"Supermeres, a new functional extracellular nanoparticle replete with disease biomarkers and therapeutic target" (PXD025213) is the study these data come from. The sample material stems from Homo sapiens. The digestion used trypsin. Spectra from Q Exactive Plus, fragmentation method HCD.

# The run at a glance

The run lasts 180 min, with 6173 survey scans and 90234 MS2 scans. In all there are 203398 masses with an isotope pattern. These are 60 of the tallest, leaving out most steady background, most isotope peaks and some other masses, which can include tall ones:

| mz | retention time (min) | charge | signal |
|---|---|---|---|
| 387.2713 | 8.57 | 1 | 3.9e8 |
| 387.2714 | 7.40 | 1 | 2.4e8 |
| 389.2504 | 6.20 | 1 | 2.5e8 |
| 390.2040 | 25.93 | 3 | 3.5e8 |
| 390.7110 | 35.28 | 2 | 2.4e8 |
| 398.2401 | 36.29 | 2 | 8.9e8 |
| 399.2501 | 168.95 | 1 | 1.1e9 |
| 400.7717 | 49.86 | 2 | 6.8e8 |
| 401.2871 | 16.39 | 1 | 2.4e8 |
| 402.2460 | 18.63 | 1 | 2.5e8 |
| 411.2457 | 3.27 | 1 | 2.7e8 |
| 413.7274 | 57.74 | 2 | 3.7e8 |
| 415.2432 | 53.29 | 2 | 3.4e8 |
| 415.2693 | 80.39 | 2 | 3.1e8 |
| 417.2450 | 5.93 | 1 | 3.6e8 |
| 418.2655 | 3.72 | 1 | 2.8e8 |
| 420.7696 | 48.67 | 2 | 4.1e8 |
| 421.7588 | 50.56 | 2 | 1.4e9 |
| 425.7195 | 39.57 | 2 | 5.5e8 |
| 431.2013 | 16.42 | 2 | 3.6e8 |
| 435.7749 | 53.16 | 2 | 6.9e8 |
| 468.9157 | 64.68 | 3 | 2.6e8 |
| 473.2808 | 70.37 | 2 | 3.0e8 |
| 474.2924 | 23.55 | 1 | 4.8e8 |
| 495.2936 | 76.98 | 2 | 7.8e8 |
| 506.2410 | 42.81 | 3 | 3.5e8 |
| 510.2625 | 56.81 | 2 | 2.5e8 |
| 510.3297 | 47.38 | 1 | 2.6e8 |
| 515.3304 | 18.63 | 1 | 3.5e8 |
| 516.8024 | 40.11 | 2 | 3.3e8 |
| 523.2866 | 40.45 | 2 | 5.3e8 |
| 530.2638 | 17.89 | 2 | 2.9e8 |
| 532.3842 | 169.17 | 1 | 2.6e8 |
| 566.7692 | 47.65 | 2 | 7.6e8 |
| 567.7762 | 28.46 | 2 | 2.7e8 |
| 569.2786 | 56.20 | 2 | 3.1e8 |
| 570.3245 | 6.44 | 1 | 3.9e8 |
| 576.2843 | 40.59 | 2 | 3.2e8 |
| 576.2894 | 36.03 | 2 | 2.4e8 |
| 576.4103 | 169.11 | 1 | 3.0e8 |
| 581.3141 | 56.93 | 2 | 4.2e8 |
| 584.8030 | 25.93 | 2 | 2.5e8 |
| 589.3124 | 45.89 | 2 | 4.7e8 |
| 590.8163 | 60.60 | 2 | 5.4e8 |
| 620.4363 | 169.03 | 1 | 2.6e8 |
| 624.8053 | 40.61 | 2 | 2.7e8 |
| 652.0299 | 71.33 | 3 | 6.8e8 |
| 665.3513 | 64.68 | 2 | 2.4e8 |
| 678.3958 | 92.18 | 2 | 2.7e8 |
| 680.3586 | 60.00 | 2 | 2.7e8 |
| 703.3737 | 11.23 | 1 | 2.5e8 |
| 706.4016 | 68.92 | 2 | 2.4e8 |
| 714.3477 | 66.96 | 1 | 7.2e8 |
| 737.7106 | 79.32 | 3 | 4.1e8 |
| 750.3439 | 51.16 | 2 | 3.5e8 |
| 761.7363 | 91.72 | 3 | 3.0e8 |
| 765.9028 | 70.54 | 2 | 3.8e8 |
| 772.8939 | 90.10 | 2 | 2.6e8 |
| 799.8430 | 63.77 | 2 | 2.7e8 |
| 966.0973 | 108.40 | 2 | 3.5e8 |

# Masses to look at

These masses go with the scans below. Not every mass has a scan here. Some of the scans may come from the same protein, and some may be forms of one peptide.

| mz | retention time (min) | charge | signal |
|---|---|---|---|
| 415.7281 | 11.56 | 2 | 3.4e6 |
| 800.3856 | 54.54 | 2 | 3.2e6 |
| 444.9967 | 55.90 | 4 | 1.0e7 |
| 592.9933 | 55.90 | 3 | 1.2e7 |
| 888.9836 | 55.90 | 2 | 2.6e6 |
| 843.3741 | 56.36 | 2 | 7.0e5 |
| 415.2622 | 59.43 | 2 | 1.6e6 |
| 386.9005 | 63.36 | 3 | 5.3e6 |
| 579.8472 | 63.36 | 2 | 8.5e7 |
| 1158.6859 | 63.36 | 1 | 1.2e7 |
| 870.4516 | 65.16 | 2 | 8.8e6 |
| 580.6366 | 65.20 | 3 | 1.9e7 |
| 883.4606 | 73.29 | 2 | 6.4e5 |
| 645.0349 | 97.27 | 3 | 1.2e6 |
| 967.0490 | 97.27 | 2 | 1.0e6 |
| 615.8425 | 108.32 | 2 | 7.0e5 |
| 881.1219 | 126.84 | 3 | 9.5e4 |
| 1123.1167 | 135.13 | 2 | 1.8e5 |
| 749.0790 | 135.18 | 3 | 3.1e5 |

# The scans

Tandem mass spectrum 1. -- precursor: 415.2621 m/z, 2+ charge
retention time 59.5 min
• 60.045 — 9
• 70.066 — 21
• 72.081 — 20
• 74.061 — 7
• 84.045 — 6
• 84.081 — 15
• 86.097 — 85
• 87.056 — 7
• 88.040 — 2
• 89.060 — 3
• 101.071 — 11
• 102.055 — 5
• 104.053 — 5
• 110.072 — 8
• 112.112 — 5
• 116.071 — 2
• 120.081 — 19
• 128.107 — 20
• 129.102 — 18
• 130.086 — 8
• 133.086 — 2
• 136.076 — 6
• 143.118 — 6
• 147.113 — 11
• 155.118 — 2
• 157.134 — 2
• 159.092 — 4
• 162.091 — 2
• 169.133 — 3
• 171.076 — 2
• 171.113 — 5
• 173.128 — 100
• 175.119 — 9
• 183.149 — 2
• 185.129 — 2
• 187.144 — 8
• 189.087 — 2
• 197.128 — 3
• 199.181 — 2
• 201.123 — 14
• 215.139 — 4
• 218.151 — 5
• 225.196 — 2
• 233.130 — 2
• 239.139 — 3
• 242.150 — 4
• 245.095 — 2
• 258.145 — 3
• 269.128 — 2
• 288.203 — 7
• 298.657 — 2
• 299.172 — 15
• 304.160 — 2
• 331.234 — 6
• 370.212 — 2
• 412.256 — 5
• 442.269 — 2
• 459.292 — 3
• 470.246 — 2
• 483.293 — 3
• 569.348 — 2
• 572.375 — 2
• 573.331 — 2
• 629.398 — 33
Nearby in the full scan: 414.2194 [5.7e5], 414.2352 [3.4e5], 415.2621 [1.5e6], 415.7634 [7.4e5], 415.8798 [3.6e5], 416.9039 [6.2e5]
Best match: SLGLQLAK 99%
Source protein: Laminin subunit gamma-2 (LAMC2, Q13753)
Labelled peaks:
173.128  a2
86.097  immonium L/I
629.398  y6
129.102  y1-H2O
84.081  immonium K-NH3
299.172  int. GLQ
201.123  b2
101.071  immonium Q
147.113  y1
60.045  a1
130.086  y1-NH3
84.045  immonium Q-NH3
331.234  y3
143.118  int. LG-CO
171.113  int. LG
218.151  y2
412.256  int. LGLQ
242.150  int. LQ
459.292  y4
258.145  b3
185.129  int. LA
442.269  y4-NH3
157.134  int. LA-CO
572.375  y5

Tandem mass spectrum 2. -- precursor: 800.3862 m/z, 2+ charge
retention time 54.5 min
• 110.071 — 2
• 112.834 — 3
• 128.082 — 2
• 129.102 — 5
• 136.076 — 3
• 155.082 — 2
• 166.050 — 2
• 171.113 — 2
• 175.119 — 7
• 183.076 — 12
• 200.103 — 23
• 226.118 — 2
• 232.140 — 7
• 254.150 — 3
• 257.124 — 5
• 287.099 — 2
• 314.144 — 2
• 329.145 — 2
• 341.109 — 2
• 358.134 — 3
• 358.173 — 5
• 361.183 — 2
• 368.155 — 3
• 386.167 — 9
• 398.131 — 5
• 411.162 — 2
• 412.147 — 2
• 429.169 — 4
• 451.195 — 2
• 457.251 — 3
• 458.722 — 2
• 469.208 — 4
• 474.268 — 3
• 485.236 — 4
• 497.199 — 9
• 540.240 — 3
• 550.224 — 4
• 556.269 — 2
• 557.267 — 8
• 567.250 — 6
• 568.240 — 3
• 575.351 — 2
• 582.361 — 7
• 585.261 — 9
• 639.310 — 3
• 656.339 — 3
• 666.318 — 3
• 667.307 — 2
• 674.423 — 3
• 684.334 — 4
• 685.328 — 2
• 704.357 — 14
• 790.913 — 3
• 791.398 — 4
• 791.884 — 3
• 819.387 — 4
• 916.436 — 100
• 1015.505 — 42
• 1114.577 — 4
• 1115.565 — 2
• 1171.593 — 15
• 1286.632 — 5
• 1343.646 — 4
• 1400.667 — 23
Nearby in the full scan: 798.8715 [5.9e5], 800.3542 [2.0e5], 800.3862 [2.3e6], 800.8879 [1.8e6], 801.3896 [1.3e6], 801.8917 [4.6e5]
Best match: AQGGDGVVPDTELEGR 99%
Source protein: Laminin subunit gamma-2 (LAMC2, Q13753)
Labelled peaks:
916.436  y8
1015.505  y9
200.103  b2
1400.667  y14
1171.593  y11
704.357  y6
183.076  b2-NH3
585.261  b7
557.267  a7
232.140  y2
175.119  y1
567.250  b7-H2O
257.124  b3
1286.632  y12
684.334  b8
429.169  b5
1343.646  y13
1114.577  y10
819.387  y7
474.268  y4
568.240  b7-NH3
358.134  int. QGGD
666.318  b8-H2O
656.339  a8
667.307  b8-NH3
287.099  int. GGDG
412.147  b5-NH3
411.162  b5-H2O
314.144  b4
329.145  int. GDGV
458.722  y8^2
361.183  y3

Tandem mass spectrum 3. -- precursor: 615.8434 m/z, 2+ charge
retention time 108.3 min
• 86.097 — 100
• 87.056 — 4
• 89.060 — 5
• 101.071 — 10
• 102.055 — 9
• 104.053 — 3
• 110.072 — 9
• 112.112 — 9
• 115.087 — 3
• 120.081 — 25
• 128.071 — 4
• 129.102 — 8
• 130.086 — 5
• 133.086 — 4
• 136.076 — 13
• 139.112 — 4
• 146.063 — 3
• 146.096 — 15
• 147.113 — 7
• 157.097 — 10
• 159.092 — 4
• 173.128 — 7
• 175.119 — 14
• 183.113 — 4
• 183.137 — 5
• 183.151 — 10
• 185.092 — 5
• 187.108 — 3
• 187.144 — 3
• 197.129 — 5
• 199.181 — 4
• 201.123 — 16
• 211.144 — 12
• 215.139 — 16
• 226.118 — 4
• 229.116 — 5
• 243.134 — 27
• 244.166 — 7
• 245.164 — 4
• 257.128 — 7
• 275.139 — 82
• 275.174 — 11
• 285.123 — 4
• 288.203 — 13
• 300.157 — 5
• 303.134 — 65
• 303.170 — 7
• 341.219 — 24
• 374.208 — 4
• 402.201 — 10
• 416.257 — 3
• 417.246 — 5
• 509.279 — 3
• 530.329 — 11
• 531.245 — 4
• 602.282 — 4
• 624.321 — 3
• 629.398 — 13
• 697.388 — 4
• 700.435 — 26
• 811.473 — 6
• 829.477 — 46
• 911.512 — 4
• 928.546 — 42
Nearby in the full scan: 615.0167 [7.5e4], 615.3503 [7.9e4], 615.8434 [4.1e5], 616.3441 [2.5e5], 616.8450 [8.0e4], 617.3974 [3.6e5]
Best match: [Delta:H(2)C(2)]-EFVEAVLELR 90%
Source protein: Core histone macro-H2A.1 (MACROH2A1, O75367)
Labelled peaks:
86.097  immonium L/I
275.139  a2
303.134  b2
829.477  y7
928.546  y8
243.134  int. LE
700.435  y6
120.081  immonium F
215.139  int. LE-CO
201.123  int. VE-CO
175.119  y1
629.398  y5
288.203  y2
530.329  y4
402.201  b3
102.055  immonium E
811.473  y7-H2O
417.246  y3
229.116  int. VE
300.157  int. VEA
531.245  b4
374.208  a3
285.123  b2-H2O
911.512  y8-NH3
602.282  b5
128.071  a1

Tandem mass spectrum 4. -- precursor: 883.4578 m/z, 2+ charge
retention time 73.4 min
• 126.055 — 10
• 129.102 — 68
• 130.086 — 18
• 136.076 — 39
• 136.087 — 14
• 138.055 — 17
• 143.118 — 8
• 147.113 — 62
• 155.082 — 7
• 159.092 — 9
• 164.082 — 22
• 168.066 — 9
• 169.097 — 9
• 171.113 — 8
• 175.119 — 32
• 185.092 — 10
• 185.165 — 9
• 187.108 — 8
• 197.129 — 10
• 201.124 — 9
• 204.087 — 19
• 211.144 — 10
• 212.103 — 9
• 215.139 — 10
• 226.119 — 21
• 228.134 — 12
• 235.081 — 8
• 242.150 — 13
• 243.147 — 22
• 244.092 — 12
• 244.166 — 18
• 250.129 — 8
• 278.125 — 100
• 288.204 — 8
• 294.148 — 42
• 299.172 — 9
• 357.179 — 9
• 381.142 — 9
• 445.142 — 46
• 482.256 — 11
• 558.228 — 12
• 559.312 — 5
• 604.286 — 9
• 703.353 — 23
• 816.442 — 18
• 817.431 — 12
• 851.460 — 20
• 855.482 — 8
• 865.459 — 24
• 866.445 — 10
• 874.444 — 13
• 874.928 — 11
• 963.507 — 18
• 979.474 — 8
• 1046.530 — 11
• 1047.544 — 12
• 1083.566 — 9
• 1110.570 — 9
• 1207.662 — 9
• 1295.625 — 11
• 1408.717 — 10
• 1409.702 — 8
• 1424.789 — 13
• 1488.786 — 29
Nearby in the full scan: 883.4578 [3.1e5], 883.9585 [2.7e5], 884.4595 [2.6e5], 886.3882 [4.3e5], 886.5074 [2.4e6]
Best match: [Delta:H(2)C(2)]-HNPTGAVLFM[Oxidation]GQINKP 80%
Source protein: Glia-derived nexin (SERPINE2, P07093), if the peptide is right
Labelled peaks:
278.125  b2
1488.786  y14
703.353  b7
164.082  b1
851.460  parent-CH4SO^2
816.442  b8
963.507  b9
244.166  y2
136.087  a1
874.444  parent-H2O^2
1424.789  y14-CH4SO
228.134  int. GAV
1046.530  y9-NH3
482.256  b9^2
1295.625  b12
1408.717  b13
604.286  b6
299.172  int. GQI
250.129  a2

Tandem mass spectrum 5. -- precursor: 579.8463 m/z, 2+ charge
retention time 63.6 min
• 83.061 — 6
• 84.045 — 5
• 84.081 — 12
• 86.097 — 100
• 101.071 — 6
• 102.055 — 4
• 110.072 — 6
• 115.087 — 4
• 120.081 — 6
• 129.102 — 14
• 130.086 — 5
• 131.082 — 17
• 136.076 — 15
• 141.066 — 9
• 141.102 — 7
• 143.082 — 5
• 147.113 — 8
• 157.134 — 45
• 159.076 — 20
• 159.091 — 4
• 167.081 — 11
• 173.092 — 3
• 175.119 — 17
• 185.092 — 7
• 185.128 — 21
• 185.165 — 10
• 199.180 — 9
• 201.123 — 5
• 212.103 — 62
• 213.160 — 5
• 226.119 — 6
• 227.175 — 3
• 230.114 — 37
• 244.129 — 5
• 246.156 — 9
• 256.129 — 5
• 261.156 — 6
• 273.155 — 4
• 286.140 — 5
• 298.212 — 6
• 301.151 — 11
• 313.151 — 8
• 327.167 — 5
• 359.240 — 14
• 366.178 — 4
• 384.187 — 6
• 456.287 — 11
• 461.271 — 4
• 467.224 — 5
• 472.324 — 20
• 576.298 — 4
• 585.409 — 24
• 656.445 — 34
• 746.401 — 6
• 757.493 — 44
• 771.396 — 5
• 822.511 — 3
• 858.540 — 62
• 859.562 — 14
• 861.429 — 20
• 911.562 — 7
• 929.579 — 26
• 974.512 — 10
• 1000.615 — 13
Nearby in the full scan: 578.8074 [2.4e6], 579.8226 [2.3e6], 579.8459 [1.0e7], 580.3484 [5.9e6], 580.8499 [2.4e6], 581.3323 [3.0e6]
Best match: ASAATTAILIAR 99%
Source protein: Glia-derived nexin (SERPINE2, P07093)
Labelled peaks:
86.097  immonium L/I
858.540  y8
212.103  b3-H2O
157.134  int. AI-CO
757.493  y7
230.114  b3
656.445  y6
929.579  y9
585.409  y5
185.128  int. AI
472.324  y4
159.076  b2
175.119  y1
131.082  a2
359.240  y3
1000.615  y10
301.151  b4
456.287  y9-H2O^2
246.156  y2
141.066  b2-H2O
199.180  int. IL-CO
911.562  y9-H2O
298.212  int. AIL
226.119  int. AAT-H2O
384.187  b5-H2O
143.082  int. AA
244.129  int. AAT
273.155  a4
115.087  int. AA-CO
173.092  int. AT
227.175  int. IL

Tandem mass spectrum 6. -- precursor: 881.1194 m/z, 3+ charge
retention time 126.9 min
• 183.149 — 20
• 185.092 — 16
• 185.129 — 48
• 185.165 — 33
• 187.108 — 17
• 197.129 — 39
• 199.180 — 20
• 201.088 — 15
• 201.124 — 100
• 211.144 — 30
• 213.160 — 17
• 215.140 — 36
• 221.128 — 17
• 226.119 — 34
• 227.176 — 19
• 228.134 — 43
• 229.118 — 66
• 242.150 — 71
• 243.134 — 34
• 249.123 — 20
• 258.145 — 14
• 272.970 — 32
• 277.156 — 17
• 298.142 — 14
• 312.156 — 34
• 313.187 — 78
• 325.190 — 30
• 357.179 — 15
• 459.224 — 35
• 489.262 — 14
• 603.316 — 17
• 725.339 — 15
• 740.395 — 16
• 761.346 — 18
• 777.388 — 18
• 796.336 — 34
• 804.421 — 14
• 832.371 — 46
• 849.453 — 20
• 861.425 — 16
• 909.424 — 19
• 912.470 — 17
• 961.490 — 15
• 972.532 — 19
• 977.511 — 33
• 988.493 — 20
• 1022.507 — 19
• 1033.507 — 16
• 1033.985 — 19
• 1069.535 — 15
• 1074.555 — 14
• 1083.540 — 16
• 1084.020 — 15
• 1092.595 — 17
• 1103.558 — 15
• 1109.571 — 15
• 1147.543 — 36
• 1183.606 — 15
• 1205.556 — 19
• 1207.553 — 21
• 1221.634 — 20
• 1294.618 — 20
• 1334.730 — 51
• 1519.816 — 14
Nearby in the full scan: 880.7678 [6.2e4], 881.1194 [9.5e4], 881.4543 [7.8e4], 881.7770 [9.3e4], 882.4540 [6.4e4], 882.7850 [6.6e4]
Best match: GATGHLLGAAGAVEAAFTTLAC[Carbamidomethyl]YYQK 65%
Source protein: 3-oxoacyl-[acyl-carrier-protein] synthase, mitochondrial (OXSM, Q9NWU1), if the peptide is right
Labelled peaks:
832.371  y6
1147.543  y9
977.511  b12
1294.618  y10
849.453  b10
603.316  b14^2
1109.571  y21^2
489.262  b12^2
258.145  y2-NH3

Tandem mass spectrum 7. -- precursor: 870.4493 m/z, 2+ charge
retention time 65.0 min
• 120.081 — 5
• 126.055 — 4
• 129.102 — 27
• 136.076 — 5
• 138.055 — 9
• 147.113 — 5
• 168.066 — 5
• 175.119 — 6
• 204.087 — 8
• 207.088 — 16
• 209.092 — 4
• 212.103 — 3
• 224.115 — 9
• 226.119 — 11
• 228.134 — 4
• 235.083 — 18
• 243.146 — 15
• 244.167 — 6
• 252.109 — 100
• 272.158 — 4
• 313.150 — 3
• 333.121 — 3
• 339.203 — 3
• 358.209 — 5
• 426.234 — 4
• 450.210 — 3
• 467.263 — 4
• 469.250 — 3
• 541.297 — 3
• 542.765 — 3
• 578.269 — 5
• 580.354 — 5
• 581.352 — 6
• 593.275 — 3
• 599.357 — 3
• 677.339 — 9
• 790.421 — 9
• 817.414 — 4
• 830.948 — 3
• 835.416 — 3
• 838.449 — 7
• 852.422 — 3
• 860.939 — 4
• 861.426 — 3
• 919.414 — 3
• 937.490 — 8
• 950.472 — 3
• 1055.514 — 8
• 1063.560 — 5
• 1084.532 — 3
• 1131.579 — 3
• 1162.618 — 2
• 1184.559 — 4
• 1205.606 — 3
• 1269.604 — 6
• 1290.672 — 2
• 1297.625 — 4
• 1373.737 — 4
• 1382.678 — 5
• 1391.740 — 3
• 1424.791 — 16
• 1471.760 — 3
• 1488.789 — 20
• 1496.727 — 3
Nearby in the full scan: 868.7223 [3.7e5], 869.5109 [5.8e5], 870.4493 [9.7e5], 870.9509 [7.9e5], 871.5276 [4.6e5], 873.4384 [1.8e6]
Best match: HNPTGAVLFM[Oxidation]GQINKP 99%
Source protein: Glia-derived nexin (SERPINE2, P07093)
Labelled peaks:
252.109  b2
1488.789  y14
235.083  b2-NH3
1424.791  y14-CH4SO
243.146  int. NK
224.115  a2
790.421  b8
677.339  b7
937.490  b9
838.449  parent-CH4SO^2
244.167  y2
1269.604  b12
578.269  b6
1382.678  b13
1063.560  y9
120.081  immonium F
358.209  y3
228.134  int. IN
1373.737  y13-H2O
426.234  int. PTGAV
1084.532  b10
542.765  b10^2
1496.727  b14
333.121  int. M[Oxidation]GQ
469.250  b9^2
1205.606  b12-CH4SO
950.472  y8
212.103  int. NP
450.210  b4
313.150  int. NPT
1391.740  y13
1471.760  y14-NH3
599.357  y5
1290.672  y12
1162.618  y10

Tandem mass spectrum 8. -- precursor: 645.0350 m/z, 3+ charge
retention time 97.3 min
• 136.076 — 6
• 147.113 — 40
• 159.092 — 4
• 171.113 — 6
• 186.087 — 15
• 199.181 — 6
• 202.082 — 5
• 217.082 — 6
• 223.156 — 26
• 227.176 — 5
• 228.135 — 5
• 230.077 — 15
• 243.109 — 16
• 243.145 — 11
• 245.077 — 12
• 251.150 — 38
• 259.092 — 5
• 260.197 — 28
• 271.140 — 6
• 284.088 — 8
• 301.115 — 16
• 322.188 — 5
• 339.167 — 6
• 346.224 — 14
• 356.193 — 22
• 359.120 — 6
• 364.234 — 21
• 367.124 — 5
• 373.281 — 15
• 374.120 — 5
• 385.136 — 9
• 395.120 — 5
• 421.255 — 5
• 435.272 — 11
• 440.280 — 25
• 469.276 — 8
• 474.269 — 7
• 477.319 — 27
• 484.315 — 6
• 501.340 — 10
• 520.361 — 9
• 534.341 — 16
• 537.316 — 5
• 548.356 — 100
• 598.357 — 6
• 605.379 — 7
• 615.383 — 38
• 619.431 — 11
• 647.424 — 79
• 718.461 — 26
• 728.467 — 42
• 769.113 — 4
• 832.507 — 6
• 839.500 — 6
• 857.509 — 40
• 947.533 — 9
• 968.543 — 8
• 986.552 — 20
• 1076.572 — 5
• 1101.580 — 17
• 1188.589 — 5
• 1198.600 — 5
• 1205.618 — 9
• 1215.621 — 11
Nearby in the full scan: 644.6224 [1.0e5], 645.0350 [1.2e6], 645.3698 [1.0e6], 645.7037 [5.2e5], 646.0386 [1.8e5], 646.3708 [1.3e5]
Best match: HILLAVANDEELNQLLK 99%
Source protein: Core histone macro-H2A.1 (MACROH2A1, O75367) (or a close relative)
Labelled peaks:
548.356  b5
647.424  b6
728.467  y6
857.509  y7
147.113  y1
615.383  y5
251.150  b2
260.197  y2
477.319  b4
718.461  b7
223.156  a2
356.193  int. LNQ
364.234  b3
986.552  y8
1101.580  y9
243.109  int. NQ
301.115  int. AND
230.077  int. ND
373.281  y3
186.087  int. AN
346.224  b3-H2O
245.077  int. DE
619.431  a6
1215.621  y10
501.340  y4
1205.618  b11
947.533  b9
520.361  a5
469.276  int. LNQL
968.543  y8-H2O
474.269  b9^2
839.500  y7-H2O
217.082  int. DE-CO
598.357  y5-NH3
199.181  int. IL-CO
484.315  y4-NH3
832.507  b8
359.120  int. NDE
171.113  int. AV
374.120  int. DEE
1198.600  y10-NH3
227.176  int. IL
1076.572  b10
1188.589  b11-NH3
202.082  int. ND-CO
259.092  int. EE
228.135  int. LN

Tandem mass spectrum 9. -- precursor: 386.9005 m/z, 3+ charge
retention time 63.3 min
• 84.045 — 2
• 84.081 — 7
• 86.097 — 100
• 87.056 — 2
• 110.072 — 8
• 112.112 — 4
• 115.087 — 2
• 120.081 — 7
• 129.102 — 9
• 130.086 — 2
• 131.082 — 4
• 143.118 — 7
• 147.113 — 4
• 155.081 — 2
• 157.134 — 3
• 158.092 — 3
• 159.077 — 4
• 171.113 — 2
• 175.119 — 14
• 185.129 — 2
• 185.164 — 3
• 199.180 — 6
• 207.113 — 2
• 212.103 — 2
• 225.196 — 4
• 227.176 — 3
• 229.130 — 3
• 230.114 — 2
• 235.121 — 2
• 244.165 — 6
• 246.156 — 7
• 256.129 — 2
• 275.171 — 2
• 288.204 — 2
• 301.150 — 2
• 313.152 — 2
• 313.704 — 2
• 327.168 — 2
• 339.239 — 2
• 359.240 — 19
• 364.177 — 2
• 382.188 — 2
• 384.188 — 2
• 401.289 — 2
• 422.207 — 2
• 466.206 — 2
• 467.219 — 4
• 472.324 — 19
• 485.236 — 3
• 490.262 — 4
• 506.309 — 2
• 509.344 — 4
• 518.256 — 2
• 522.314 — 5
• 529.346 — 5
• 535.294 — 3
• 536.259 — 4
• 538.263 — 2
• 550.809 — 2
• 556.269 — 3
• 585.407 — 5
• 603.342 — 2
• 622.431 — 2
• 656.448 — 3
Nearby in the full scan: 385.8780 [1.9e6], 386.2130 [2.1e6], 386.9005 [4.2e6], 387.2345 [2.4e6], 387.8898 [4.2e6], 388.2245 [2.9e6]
Same neutral mass as scan 5, in a different charge state and at about the same time. Recurring here: scan 5's b3, b4, y1, y2, y3, y4, y5 and y6.
Best match: ASAATTAILIAR 99%
Source protein: Glia-derived nexin (SERPINE2, P07093)
Labelled peaks:
86.097  immonium L/I
359.240  y3
472.324  y4
175.119  y1
246.156  y2
199.180  int. IL-CO
585.407  y5
131.082  a2
159.077  b2
229.130  y2-NH3
157.134  int. AI-CO
227.176  int. IL
158.092  y1-NH3
485.236  b6-H2O
556.269  b7-H2O
656.448  y6
212.103  b3-H2O
301.150  b4
230.114  b3
185.129  int. AI
384.188  b5-H2O
Probably co-isolated: KPIIGILM[Oxidation]QK, charge 3, m/z 386.24; its peaks: y1 147.113, y2 275.171, b3 339.239, y3 422.207, b5 509.344, y4 535.294, b6 622.431

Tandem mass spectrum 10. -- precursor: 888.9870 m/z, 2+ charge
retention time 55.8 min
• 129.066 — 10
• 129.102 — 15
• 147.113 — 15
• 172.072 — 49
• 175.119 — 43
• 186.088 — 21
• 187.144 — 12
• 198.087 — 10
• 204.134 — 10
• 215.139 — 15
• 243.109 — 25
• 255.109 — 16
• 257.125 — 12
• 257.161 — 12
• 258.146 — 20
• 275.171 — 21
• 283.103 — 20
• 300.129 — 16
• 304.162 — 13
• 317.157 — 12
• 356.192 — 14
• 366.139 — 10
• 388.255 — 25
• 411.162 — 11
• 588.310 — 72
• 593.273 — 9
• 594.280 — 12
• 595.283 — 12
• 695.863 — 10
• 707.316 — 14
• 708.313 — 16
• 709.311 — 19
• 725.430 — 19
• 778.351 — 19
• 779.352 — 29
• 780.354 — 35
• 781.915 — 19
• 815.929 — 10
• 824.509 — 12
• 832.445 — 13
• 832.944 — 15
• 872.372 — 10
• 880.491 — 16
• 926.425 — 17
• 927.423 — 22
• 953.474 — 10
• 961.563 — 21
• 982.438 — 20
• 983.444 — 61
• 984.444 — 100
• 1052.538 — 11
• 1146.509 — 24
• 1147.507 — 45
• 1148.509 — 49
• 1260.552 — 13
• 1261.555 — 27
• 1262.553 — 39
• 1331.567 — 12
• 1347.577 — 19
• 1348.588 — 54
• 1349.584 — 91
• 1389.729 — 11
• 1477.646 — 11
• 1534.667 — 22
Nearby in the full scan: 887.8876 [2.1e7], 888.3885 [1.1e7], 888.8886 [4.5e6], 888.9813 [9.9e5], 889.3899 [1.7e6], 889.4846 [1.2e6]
Best match: ITTGSENLHVSHILQK 99%
Source protein: Glia-derived nexin (SERPINE2, P07093)
Labelled peaks:
388.255  y3
961.563  y8
275.171  y2
258.146  y2-NH3
725.430  y6
781.915  y14^2
832.944  y15^2 M+1
215.139  b2
129.102  y1-H2O
147.113  y1
832.445  y15^2
187.144  a2
257.161  y2-H2O
824.509  y7
1389.729  b13
1052.538  b10
815.929  b15^2
953.474  b9

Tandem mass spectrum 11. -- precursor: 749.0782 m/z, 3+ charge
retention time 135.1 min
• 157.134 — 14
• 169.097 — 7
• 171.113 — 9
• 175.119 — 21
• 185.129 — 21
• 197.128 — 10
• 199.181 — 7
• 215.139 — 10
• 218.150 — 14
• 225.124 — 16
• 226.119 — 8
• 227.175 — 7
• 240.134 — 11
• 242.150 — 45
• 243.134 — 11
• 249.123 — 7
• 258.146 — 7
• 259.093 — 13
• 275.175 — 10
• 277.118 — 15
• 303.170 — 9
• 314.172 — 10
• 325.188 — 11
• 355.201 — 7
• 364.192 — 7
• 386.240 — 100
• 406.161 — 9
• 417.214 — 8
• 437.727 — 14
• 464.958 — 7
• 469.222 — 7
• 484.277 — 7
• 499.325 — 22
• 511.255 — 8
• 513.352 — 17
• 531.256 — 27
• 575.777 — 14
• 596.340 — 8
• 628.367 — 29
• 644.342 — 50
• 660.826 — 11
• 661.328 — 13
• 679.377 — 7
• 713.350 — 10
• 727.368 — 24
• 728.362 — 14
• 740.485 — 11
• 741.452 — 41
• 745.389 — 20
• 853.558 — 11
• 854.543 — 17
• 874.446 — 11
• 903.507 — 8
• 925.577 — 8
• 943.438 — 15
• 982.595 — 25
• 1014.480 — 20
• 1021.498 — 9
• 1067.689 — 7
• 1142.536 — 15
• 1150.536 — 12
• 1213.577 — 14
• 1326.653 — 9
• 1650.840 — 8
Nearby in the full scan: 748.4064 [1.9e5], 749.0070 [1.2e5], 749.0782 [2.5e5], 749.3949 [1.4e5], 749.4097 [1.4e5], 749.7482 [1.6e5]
Best match: [Delta:H(2)C(2)]-LYNNITFEELGALLEIPAAK 85%
Source protein: COP9 signalosome complex subunit 4 (COPS4, Q9BT78)
Labelled peaks:
386.240  y4
644.342  b5
242.150  int. LGA
741.452  y7
628.367  y6
531.256  b4
982.595  y10
499.325  y5
185.129  int. AL
745.389  b6
854.543  y8
225.124  int. EL-H2O
277.118  int. FE
157.134  int. AL-CO
218.150  y2
728.362  b6-NH3
259.093  int. EE
1150.536  b9
240.134  int. PAA
243.134  int. EL
874.446  b7-H2O
197.128  int. IT-H2O
215.139  int. IT
275.175  a2
303.170  b2
171.113  int. LG
1021.498  b8
406.161  int. FEE
417.214  b3
925.577  y9
199.181  int. LL-CO
249.123  int. TF
227.175  int. LL
169.097  int. PA

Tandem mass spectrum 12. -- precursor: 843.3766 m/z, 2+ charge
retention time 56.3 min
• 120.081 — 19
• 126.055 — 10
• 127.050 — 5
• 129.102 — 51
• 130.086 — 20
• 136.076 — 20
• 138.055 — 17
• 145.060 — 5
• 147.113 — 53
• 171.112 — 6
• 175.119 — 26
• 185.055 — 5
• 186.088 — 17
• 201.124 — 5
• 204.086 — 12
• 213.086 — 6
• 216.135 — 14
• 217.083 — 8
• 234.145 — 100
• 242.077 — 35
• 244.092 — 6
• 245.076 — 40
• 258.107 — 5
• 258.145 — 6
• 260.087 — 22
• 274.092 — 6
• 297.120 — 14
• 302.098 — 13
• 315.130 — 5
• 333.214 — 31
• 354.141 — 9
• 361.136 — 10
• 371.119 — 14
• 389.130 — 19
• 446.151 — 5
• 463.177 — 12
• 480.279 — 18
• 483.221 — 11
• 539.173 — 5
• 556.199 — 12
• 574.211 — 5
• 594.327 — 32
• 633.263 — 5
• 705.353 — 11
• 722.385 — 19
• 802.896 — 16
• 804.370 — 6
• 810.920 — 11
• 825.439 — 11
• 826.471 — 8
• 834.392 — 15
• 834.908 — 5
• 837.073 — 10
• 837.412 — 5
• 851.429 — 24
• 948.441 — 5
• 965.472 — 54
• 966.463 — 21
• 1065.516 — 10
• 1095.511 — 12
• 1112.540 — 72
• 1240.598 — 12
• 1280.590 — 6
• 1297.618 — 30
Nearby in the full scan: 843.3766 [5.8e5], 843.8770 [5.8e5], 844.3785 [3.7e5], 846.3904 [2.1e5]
Best match: GSDEGQFNEQNFVSK 99%
Source protein: 3-oxoacyl-[acyl-carrier-protein] synthase, mitochondrial (OXSM, Q9NWU1)
Labelled peaks:
234.145  y2
1112.540  y9
965.472  y8
147.113  y1
129.102  y1-H2O
245.076  int. DE
242.077  b3-H2O
594.327  y5
333.214  y3
1297.618  y11
851.429  y7
260.087  b3
130.086  y1-NH3
722.385  y6
120.081  immonium F
389.130  b4
480.279  y4
186.088  int. GQ
834.392  y7-NH3
297.120  int. EGQ-H2O
216.135  y2-H2O
371.119  b4-H2O
302.098  int. DEG
556.199  b6-H2O
1095.511  y9-NH3
1240.598  y10
705.353  y6-NH3
361.136  a4
217.083  int. DE-CO
1280.590  y11-NH3
244.092  int. NE
127.050  b2-H2O
315.130  int. EGQ
446.151  b5
258.107  int. EQ
574.211  b6
948.441  y8-NH3
145.060  b2

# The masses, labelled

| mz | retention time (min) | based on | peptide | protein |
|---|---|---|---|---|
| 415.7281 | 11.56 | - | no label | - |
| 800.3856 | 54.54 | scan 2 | AQGGDGVVPDTELEGR | LAMC2 |
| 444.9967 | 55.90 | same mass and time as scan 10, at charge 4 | ITTGSENLHVSHILQK | SERPINE2 |
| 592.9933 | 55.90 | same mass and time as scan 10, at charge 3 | ITTGSENLHVSHILQK | SERPINE2 |
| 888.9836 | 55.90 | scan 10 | ITTGSENLHVSHILQK | SERPINE2 |
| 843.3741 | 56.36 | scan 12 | GSDEGQFNEQNFVSK | OXSM |
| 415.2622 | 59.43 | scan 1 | SLGLQLAK | LAMC2 |
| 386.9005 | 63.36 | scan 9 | ASAATTAILIAR | SERPINE2 |
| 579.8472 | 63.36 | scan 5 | ASAATTAILIAR | SERPINE2 |
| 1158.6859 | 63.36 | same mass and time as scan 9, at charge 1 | ASAATTAILIAR | SERPINE2 |
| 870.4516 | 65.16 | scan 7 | HNPTGAVLFM[Oxidation]GQINKP | SERPINE2 |
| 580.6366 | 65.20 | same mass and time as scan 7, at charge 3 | HNPTGAVLFM[Oxidation]GQINKP | SERPINE2 |
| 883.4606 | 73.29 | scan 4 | [Delta:H(2)C(2)]-HNPTGAVLFM[Oxidation]GQINKP (uncertain) | SERPINE2, if the peptide is right |
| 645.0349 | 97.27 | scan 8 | HILLAVANDEELNQLLK | MACROH2A1 (or a close relative) |
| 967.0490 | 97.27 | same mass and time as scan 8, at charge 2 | HILLAVANDEELNQLLK | MACROH2A1 (or a close relative) |
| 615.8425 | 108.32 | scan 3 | [Delta:H(2)C(2)]-EFVEAVLELR | MACROH2A1 |
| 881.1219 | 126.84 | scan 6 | GATGHLLGAAGAVEAAFTTLAC[Carbamidomethyl]YYQK (uncertain) | OXSM, if the peptide is right |
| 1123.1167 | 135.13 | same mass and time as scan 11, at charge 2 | [Delta:H(2)C(2)]-LYNNITFEELGALLEIPAAK | COPS4 |
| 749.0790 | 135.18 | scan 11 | [Delta:H(2)C(2)]-LYNNITFEELGALLEIPAAK | COPS4 |

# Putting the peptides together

- Scans 1 and 2: 2 peptides of Laminin subunit gamma-2 (LAMC2, Q13753). These scans cover residues 637-652 and 676-683 of its 1193 residues.
- Scans 3 and 8: 2 peptides of Core histone macro-H2A.1 (MACROH2A1, O75367). These scans cover residues 80-96 and 237-246 of its 369 residues. 1 of the peptides could also come from a close relative.
- Scans 5, 7, 9 and 10: 3 peptides of Glia-derived nexin (SERPINE2, P07093). These scans cover residues 327-342, 354-365 and 383-398 of its 398 residues. Scan 4 may belong here too.